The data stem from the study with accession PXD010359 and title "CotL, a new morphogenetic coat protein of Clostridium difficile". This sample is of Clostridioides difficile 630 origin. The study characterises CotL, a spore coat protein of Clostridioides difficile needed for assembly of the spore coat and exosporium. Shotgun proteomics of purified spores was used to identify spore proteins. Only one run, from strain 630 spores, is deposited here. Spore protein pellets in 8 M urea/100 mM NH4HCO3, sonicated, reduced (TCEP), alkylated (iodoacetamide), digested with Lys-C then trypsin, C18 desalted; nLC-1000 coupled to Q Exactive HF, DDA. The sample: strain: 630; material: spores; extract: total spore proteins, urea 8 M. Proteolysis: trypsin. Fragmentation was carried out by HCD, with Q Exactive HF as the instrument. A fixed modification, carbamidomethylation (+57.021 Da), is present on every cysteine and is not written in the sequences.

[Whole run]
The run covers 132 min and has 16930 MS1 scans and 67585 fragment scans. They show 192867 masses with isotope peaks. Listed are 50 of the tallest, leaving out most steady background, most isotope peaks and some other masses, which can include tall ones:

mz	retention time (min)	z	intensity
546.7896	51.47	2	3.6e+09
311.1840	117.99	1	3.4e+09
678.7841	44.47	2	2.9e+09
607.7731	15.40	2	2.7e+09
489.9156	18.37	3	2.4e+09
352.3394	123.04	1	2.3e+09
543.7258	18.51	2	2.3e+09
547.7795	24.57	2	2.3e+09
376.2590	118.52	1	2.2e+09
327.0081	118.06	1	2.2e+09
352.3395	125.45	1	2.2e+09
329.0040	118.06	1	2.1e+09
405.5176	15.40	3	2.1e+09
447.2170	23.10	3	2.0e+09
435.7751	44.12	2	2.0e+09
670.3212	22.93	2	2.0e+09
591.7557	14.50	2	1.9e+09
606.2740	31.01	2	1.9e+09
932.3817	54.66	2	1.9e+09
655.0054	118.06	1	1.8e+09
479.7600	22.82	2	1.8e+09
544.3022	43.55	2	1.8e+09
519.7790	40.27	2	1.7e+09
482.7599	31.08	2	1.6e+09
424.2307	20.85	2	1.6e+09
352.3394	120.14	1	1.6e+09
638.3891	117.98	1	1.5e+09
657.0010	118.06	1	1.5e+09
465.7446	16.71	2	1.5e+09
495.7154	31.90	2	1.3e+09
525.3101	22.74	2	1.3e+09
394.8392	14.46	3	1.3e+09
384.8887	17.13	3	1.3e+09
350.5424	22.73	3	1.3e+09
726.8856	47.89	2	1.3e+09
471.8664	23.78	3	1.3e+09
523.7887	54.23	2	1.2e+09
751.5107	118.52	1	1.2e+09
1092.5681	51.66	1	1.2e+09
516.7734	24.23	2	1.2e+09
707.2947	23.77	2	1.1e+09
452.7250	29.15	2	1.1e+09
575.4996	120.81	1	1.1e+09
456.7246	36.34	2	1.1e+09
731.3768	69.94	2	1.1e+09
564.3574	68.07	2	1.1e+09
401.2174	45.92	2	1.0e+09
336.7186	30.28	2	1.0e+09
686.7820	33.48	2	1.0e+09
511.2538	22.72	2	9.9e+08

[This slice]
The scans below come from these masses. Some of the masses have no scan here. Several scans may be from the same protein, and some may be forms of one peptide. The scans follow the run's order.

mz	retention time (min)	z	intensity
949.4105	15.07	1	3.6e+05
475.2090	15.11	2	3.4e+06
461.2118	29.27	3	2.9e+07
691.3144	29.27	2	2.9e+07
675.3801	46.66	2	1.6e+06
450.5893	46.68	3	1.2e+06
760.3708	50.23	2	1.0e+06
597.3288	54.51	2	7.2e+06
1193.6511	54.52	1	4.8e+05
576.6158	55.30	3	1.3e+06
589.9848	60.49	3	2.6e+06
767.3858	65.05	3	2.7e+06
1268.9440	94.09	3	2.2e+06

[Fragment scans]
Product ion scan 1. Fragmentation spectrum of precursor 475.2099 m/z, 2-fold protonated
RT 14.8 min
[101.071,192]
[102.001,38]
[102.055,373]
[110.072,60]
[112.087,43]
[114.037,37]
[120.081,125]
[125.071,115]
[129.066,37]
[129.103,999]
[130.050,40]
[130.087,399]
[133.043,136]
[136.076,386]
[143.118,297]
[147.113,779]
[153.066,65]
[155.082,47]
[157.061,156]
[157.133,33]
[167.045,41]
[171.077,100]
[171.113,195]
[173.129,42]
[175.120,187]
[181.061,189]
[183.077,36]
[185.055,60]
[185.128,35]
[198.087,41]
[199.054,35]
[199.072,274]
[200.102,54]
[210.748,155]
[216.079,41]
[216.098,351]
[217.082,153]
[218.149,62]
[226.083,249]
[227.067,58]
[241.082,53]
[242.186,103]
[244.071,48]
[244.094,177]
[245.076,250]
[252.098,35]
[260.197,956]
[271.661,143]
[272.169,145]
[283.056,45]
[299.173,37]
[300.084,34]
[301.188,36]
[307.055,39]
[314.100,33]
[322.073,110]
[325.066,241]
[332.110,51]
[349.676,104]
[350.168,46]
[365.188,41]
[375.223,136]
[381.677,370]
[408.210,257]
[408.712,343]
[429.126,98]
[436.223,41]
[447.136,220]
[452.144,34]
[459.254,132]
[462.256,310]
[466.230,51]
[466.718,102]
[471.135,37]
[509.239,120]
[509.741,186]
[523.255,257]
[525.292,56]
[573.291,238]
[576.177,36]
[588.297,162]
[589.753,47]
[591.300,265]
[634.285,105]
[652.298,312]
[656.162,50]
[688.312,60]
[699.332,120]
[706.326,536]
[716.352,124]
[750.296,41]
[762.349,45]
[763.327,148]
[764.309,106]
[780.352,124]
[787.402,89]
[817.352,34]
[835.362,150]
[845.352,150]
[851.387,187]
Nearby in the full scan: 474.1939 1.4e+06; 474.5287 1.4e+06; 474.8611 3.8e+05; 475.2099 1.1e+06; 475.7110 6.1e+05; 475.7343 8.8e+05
Peaks accounted for: 147.113 y1 | 260.197 y2 | 375.223 y3 | 462.256 y4 | 591.300 y5 | 706.326 y6 | 835.362 y7 | 244.094 b2 | 129.103 y1-H2O | 130.087 y1-NH3 | 242.186 y2-H2O | 573.291 y5-H2O | 688.312 y6-H2O | 817.352 y7-H2O | 226.083 b2-H2O | 227.067 b2-NH3 | 471.135 b4-NH3 | 216.098 a2 | 314.100 int. DES-H2O | 332.110 int. DES | 447.136 int. DESD | 102.055 E immonium
Interpretation: NEDESDIK [near certain]
Protein: Anaerobic ribonucleoside triphosphate reductase (nrdD, Q18CJ6)

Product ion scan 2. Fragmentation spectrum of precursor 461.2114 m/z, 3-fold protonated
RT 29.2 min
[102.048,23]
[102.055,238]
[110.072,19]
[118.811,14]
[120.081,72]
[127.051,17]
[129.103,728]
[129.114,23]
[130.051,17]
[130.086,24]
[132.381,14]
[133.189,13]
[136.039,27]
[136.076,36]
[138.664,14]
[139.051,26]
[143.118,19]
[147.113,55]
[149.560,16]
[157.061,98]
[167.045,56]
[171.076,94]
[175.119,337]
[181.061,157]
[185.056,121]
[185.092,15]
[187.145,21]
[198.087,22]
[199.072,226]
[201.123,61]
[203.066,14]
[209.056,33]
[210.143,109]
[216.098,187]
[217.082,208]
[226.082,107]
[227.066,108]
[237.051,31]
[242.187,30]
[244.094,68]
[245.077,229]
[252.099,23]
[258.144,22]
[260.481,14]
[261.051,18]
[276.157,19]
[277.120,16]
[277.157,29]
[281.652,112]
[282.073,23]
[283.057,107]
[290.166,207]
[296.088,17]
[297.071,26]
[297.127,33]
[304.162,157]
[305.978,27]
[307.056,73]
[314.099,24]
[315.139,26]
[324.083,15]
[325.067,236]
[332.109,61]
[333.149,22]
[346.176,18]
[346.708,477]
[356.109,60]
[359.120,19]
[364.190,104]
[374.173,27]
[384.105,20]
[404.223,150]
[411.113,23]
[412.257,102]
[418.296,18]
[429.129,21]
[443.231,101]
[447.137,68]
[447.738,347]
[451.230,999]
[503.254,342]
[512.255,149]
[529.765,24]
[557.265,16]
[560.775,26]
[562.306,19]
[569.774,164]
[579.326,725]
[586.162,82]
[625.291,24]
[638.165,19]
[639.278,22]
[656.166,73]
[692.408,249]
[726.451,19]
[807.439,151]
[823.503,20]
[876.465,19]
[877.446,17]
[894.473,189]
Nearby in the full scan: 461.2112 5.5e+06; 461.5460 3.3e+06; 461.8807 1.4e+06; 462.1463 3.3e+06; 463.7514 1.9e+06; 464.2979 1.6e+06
Against scan 1, this peptide measures about 432.21 Da heavier. Recurring here: that scan's b2. Shifted by that mass: scan 1's y1 to 579.326 (y4 here), y2 to 692.408 (y5 here), y3 to 807.439 (y6 here), y4 to 894.473 (y7 here).
Peaks accounted for: 175.119 y1 | 304.162 y2 | 451.230 y3 | 579.326 y4 | 290.166 y4^2+ | 692.408 y5 | 346.708 y5^2+ | 807.439 y6 | 404.223 y6^2+ | 894.473 y7 | 447.738 y7^2+ | 512.255 y8^2+ | 569.774 y9^2+ | 244.094 b2 | 359.120 b3 | 562.306 y4-NH3 | 281.652 y4-NH3^2+ | 876.465 y7-H2O | 877.446 y7-NH3 | 503.254 y8-H2O^2+ | 560.775 y9-H2O^2+ | 625.291 y10-H2O^2+ | 226.082 b2-H2O | 227.066 b2-NH3 | 216.098 a2 | 185.056 int. SD-H2O | 199.072 int. ES-H2O | 203.066 int. SD | 217.082 int. ES | 242.187 int. IK | 245.077 int. ED | 277.120 int. FE | 314.099 int. DES-H2O | 332.109 int. DES | 447.137 int. DESD | 102.055 E immonium | 120.081 F immonium | 129.114 R immonium
Interpretation: NEDESDIKFER [near certain]
Protein: Anaerobic ribonucleoside triphosphate reductase (nrdD, Q18CJ6)

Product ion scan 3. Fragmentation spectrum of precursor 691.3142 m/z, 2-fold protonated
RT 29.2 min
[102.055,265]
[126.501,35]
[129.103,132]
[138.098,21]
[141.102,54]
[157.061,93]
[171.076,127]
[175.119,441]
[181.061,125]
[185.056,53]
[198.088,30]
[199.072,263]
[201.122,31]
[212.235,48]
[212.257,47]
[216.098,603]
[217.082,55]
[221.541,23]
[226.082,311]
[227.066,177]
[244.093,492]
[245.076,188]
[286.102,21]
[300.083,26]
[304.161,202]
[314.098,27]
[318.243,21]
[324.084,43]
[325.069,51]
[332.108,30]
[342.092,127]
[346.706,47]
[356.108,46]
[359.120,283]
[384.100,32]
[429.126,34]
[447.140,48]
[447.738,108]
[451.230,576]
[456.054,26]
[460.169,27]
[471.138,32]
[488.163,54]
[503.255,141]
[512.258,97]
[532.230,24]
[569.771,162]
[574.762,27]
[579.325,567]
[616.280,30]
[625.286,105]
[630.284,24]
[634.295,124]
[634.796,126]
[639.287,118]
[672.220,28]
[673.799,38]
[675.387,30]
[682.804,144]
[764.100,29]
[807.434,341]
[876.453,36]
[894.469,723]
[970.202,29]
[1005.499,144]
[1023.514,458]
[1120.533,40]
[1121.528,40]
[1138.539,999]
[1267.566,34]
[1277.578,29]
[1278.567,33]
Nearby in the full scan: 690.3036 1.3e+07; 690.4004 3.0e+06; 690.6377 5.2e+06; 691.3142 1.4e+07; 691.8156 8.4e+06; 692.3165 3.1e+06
Same neutral mass as scan 2, at another charge and at about the same time. Recurring here: scan 2's y3, y4, y5^2+, y6, y7, y7^2+, y8^2+ and y9^2+.
Peaks accounted for: 175.119 y1 | 304.161 y2 | 451.230 y3 | 579.325 y4 | 346.706 y5^2+ | 807.434 y6 | 894.469 y7 | 447.738 y7^2+ | 1023.514 y8 | 512.258 y8^2+ | 1138.539 y9 | 569.771 y9^2+ | 634.295 y10^2+ | 244.093 b2 | 359.120 b3 | 488.163 b4 | 675.387 y5-NH3 | 876.453 y7-H2O | 1005.499 y8-H2O | 503.255 y8-H2O^2+ | 1120.533 y9-H2O | 625.286 y10-H2O^2+ | 226.082 b2-H2O | 227.066 b2-NH3 | 342.092 b3-NH3 | 471.138 b4-NH3 | 216.098 a2 | 460.169 a4 | 682.804 parent-NH3^2+ | 199.072 int. ES-H2O | 217.082 int. ES | 245.076 int. ED | 314.098 int. DES-H2O | 332.108 int. DES | 102.055 E immonium | 634.796 y10^2+ iso1 | 1121.528 y9-H2O iso1
Interpretation: NEDESDIKFER [near certain]
Protein: Anaerobic ribonucleoside triphosphate reductase (nrdD, Q18CJ6)

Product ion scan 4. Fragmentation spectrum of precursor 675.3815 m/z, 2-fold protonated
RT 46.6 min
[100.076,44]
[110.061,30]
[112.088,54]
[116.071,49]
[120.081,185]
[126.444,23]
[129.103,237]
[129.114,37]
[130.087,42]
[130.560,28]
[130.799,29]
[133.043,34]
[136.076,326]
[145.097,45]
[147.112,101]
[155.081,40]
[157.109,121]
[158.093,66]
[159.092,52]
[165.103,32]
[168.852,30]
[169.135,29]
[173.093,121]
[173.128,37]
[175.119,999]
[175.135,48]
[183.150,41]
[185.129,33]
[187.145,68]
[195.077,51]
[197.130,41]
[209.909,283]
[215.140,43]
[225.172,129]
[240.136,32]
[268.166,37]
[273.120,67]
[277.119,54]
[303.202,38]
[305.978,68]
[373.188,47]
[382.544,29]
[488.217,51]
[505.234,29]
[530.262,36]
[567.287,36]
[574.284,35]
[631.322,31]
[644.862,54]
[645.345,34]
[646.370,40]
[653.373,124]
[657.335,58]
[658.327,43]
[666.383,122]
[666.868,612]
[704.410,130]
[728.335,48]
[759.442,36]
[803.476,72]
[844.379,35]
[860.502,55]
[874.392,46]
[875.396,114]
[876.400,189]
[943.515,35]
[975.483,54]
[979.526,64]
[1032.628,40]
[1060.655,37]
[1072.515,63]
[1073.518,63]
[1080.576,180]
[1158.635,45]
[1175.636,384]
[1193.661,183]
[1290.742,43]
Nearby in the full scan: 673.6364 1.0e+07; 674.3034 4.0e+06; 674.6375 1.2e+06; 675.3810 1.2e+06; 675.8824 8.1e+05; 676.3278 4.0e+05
Peaks accounted for: 175.119 y1 | 759.442 y7 | 979.526 y9 | 1080.576 y10 | 1193.661 y11 | 704.410 b6 | 803.476 b7 | 860.502 b8 | 1175.636 b11 | 157.109 y1-H2O | 158.093 y1-NH3 | 273.120 y2-NH3 | 530.262 y5-NH3 | 1158.635 b11-NH3 | 129.114 a1 | 666.383 parent-H2O^2+ | 666.868 parent-NH3^2+ | 187.145 int. IT-CO | 197.130 int. IT-H2O | 215.140 int. IT | 112.088 R-NH3 immonium | 136.076 Y immonium
Interpretation: RITGYLVGTVDR [near certain]
Protein: Anaerobic ribonucleoside triphosphate reductase (nrdD, Q18CJ6)

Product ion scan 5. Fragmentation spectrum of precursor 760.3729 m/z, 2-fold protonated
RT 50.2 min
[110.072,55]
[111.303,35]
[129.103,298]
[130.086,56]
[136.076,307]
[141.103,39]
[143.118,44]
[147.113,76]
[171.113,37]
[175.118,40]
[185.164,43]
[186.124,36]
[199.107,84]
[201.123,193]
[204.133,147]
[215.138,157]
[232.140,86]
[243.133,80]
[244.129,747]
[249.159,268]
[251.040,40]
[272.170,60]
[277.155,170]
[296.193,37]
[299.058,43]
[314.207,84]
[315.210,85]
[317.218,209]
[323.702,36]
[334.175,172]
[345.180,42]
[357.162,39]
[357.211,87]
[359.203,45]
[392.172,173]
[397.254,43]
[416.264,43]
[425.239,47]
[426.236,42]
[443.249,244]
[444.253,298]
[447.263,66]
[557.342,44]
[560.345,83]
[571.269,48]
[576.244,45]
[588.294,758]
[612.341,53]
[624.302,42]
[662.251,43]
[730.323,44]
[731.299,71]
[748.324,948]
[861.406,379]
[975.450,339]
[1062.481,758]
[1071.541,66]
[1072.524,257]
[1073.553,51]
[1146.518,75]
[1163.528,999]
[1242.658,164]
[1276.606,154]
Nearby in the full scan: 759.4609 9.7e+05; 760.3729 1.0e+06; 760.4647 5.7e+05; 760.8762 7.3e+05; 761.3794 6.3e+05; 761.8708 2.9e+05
Peaks accounted for: 175.118 y1 | 232.140 y2 | 392.172 y3 | 588.294 y5 | 748.324 y6 | 861.406 y7 | 975.450 y8 | 1062.481 y9 | 1163.528 y10 | 1276.606 y11 | 244.129 b3 | 357.211 b4 | 571.269 y5-NH3 | 731.299 y6-NH3 | 1146.518 y10-NH3 | 215.138 int. IT | 314.207 int. VIT
Interpretation: SGVITSNICPVCGR [near certain]
Protein: Anaerobic ribonucleoside triphosphate reductase (nrdD, Q18CJ6)

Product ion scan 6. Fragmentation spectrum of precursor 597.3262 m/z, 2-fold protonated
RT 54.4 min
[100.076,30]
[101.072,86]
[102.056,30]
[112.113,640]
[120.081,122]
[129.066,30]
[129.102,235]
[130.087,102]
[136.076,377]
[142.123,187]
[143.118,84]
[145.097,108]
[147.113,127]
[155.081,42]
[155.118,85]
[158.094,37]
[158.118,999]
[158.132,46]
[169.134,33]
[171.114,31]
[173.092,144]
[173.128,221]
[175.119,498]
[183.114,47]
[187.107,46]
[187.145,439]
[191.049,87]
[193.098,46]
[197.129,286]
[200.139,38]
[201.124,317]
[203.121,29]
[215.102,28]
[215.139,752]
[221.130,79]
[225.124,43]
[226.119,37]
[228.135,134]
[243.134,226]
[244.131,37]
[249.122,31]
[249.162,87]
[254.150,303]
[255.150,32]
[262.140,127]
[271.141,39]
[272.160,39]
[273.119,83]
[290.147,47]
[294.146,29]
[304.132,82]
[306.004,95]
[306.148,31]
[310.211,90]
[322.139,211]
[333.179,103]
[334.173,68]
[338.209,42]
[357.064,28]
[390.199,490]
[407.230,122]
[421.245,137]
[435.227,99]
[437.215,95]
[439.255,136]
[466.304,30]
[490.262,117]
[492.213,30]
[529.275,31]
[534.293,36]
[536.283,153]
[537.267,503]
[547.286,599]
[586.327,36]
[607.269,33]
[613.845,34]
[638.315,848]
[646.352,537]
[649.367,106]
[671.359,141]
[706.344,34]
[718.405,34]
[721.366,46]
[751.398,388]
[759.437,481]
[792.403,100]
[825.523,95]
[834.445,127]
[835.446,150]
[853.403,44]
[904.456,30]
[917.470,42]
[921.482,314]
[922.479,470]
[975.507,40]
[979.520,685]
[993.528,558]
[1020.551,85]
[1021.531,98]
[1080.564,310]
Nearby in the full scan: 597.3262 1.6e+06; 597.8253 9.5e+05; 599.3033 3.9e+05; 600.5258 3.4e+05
Relative to scan 4, the neutral mass is about 156.11 Da lighter. Shared peaks include that scan's y1, y7, y9 and y10.
Peaks accounted for: 175.119 y1 | 290.147 y2 | 490.262 y4 | 547.286 y5 | 646.352 y6 | 759.437 y7 | 979.520 y9 | 1080.564 y10 | 215.139 b2 | 272.160 b3 | 435.227 b4 | 158.094 y1-NH3 | 273.119 y2-NH3 | 529.275 y5-H2O | 197.129 b2-H2O | 254.150 b3-H2O | 187.145 a2 | 407.230 a4 | 304.132 int. TGY-H2O | 322.139 int. TGY | 334.173 int. GYL | 136.076 Y immonium
Interpretation: ITGYLVGTVDR [very likely]
Protein: Anaerobic ribonucleoside triphosphate reductase (nrdD, Q18CJ6)

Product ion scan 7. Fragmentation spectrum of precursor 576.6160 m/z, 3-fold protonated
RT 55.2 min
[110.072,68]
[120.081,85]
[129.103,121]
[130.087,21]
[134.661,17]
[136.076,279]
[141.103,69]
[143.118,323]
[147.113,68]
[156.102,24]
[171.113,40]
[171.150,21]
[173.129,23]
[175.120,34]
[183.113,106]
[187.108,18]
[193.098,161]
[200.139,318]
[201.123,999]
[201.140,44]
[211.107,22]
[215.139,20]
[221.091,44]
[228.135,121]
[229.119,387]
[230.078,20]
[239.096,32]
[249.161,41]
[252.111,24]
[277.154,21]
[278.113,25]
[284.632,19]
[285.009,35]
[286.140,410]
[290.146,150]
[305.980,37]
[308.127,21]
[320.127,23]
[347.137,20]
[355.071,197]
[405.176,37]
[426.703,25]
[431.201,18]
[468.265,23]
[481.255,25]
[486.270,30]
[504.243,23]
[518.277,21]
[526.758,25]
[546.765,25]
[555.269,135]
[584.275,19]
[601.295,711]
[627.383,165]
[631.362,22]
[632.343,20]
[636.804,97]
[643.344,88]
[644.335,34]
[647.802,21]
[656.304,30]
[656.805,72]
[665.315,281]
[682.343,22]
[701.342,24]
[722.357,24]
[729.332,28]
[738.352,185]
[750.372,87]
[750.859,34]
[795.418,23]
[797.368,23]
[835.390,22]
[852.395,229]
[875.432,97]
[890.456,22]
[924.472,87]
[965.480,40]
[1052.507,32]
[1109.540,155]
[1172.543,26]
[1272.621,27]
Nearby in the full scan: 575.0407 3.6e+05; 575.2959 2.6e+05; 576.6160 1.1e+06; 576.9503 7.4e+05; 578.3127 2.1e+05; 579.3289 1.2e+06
Peaks accounted for: 290.146 y2 | 405.176 y3 | 504.243 y4 | 601.295 y5 | 738.352 y6 | 852.395 y7 | 426.703 y7^2+ | 965.480 y8 | 1052.507 y9 | 526.758 y9^2+ | 1109.540 y10 | 555.269 y10^2+ | 636.804 y11^2+ | 665.315 y12^2+ | 750.372 y14^2+ | 229.119 b2 | 286.140 b3 | 584.275 y5-NH3 | 546.765 y10-NH3^2+ | 656.304 y12-H2O^2+ | 656.805 y12-NH3^2+ | 211.107 b2-H2O | 201.123 a2 | 143.118 int. LG-CO | 171.113 int. LG | 193.098 int. GY-CO | 200.139 int. IN-CO | 221.091 int. GY | 228.135 int. IN | 252.111 int. NH | 278.113 int. GYG | 308.127 int. YGS | 110.072 H immonium | 136.076 Y immonium | 201.140 int. IN-CO iso1
Interpretation: DLGIGYGSINHPVDRD [near certain]
Protein: Anaerobic ribonucleoside triphosphate reductase (nrdD, Q18CJ6)

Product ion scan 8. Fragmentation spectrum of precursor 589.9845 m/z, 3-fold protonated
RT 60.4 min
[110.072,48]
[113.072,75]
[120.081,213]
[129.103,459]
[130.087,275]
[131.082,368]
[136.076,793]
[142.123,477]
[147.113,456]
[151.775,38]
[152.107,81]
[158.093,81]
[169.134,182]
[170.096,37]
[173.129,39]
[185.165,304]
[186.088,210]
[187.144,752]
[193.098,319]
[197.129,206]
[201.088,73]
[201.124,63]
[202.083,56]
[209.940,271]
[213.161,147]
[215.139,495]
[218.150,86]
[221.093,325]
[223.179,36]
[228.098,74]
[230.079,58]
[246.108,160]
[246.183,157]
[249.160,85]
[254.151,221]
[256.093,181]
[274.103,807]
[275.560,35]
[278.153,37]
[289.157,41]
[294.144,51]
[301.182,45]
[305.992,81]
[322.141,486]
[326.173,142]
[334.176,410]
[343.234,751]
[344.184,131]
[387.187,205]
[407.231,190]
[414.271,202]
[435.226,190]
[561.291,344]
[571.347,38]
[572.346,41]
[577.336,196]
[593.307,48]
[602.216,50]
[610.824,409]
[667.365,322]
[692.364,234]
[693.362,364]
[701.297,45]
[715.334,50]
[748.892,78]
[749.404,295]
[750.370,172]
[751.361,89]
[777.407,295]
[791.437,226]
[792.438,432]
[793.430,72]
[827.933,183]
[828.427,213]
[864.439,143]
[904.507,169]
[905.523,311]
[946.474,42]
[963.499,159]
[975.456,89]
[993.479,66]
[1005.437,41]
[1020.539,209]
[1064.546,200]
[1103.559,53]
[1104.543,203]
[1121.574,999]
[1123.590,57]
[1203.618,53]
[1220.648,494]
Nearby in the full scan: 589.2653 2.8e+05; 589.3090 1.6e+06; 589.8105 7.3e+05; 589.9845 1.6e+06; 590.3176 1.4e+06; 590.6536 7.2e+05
Compared with scan 6, the neutral mass is about 574.29 Da heavier. The peaks in common include that scan's b2 and b4. Shifted by that mass: scan 6's y1 to 749.404 (y6 here), y2 to 864.439 (y7 here), y4 to 1064.546 (y9 here), y5 to 1121.574 (y10 here), y6 to 1220.648 (y11 here).
Peaks accounted for: 147.113 y1 | 218.150 y2 | 593.307 y5 | 749.404 y6 | 864.439 y7 | 963.499 y8 | 1064.546 y9 | 1121.574 y10 | 561.291 y10^2+ | 1220.648 y11 | 610.824 y11^2+ | 667.365 y12^2+ | 748.892 y13^2+ | 777.407 y14^2+ | 827.933 y15^2+ | 215.139 b2 | 435.226 b4 | 904.507 b9 | 129.103 y1-H2O | 130.087 y1-NH3 | 201.124 y2-NH3 | 946.474 y8-NH3 | 1103.559 y10-H2O | 1104.543 y10-NH3 | 1203.618 y11-NH3 | 197.129 b2-H2O | 254.151 b3-H2O | 187.144 a2 | 407.231 a4 | 158.093 int. NA-CO | 185.165 int. LV-CO | 186.088 int. NA | 193.098 int. GY-CO | 213.161 int. LV | 221.093 int. GY | 322.141 int. TGY | 334.176 int. GYL | 120.081 F immonium | 136.076 Y immonium
Interpretation: ITGYLVGTVDRFNNAK [near certain]
Protein: Anaerobic ribonucleoside triphosphate reductase (nrdD, Q18CJ6)

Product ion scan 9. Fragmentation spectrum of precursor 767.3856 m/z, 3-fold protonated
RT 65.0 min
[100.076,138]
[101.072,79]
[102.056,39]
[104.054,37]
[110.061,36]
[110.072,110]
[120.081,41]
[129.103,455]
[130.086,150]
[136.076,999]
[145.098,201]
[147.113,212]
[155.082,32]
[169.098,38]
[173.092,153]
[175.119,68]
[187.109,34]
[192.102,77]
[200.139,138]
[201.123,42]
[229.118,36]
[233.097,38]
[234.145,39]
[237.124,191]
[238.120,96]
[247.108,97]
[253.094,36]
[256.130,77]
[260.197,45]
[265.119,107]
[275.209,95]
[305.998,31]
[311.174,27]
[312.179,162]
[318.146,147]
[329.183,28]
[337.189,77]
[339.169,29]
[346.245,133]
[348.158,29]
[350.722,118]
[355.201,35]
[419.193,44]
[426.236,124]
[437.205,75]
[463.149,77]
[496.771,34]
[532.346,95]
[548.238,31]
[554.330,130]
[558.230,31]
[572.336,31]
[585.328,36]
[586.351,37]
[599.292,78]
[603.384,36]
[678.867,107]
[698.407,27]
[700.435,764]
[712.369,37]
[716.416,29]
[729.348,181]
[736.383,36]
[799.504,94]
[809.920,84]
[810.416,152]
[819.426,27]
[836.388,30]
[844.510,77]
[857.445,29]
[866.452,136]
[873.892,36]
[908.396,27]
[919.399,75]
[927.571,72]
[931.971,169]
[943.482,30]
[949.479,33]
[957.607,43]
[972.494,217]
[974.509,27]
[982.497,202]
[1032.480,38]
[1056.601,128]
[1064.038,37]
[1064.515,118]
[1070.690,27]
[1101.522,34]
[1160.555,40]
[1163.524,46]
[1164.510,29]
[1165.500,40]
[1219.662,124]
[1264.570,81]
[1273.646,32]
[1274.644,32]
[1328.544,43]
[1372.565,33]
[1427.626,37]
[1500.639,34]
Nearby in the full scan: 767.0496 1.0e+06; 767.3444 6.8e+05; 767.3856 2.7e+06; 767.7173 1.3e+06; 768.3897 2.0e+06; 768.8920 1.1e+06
Peaks accounted for: nothing assigned
Interpretation: no reliable match

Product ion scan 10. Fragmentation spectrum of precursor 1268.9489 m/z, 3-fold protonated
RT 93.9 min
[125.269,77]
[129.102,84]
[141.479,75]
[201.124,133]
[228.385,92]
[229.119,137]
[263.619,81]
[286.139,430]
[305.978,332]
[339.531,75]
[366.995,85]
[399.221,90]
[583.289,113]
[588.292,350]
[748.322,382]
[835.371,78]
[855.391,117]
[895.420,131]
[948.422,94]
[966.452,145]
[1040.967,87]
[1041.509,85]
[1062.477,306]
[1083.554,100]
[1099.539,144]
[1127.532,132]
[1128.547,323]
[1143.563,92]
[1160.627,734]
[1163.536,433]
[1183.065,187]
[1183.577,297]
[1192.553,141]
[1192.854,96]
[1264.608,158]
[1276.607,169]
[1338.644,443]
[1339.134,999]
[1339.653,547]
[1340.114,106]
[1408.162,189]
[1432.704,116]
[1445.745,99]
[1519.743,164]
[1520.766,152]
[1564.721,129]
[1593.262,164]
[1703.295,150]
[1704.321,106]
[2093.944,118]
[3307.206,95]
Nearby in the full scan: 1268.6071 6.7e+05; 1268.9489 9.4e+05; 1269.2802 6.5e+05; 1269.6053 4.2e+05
Peaks accounted for: 588.292 y5 | 748.322 y6 | 1062.477 y9 | 1163.536 y10 | 1276.607 y11 | 1432.704 y13 | 1519.743 y14 | 1183.065 y21^2+ | 1338.644 y24^2+ | 1564.721 y28^2+ | 1593.262 y29^2+ | 1703.295 y31^2+ | 229.119 b2 | 286.139 b3 | 399.221 b4 | 1128.547 b11 | 1264.608 b24^2+ | 895.420 b17-H2O^2+ | 201.124 a2 | 1183.577 y21^2+ iso1 | 1339.134 y24^2+ iso1
Interpretation: DLGIGYGSIN(deam)HPVDRDPICGFSGVITSNICPVCGR as its M+1 isotope [very likely]
Protein: Anaerobic ribonucleoside triphosphate reductase (nrdD, Q18CJ6)

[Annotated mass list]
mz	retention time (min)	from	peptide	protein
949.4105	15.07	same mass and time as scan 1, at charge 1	NEDESDIK	nrdD
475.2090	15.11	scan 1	NEDESDIK	nrdD
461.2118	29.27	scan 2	NEDESDIKFER	nrdD
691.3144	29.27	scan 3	NEDESDIKFER	nrdD
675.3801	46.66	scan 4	RITGYLVGTVDR	nrdD
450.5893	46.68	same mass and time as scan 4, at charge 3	RITGYLVGTVDR	nrdD
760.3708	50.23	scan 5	SGVITSNICPVCGR	nrdD
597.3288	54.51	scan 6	ITGYLVGTVDR	nrdD
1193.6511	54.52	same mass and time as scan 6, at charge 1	ITGYLVGTVDR	nrdD
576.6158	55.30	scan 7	DLGIGYGSINHPVDRD	nrdD
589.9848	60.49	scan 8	ITGYLVGTVDRFNNAK	nrdD
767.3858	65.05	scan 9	unknown	-
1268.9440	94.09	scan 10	DLGIGYGSIN(deam)HPVDRDPICGFSGVITSNICPVCGR as its M+1 isotope	nrdD

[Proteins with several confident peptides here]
- Scans 1, 2, 3, 4, 5, 6, 7, 8 and 10: 8 peptides of Anaerobic ribonucleoside triphosphate reductase (nrdD, Q18CJ6). These scans cover residues 708-753 and 756-772 of its 783 residues.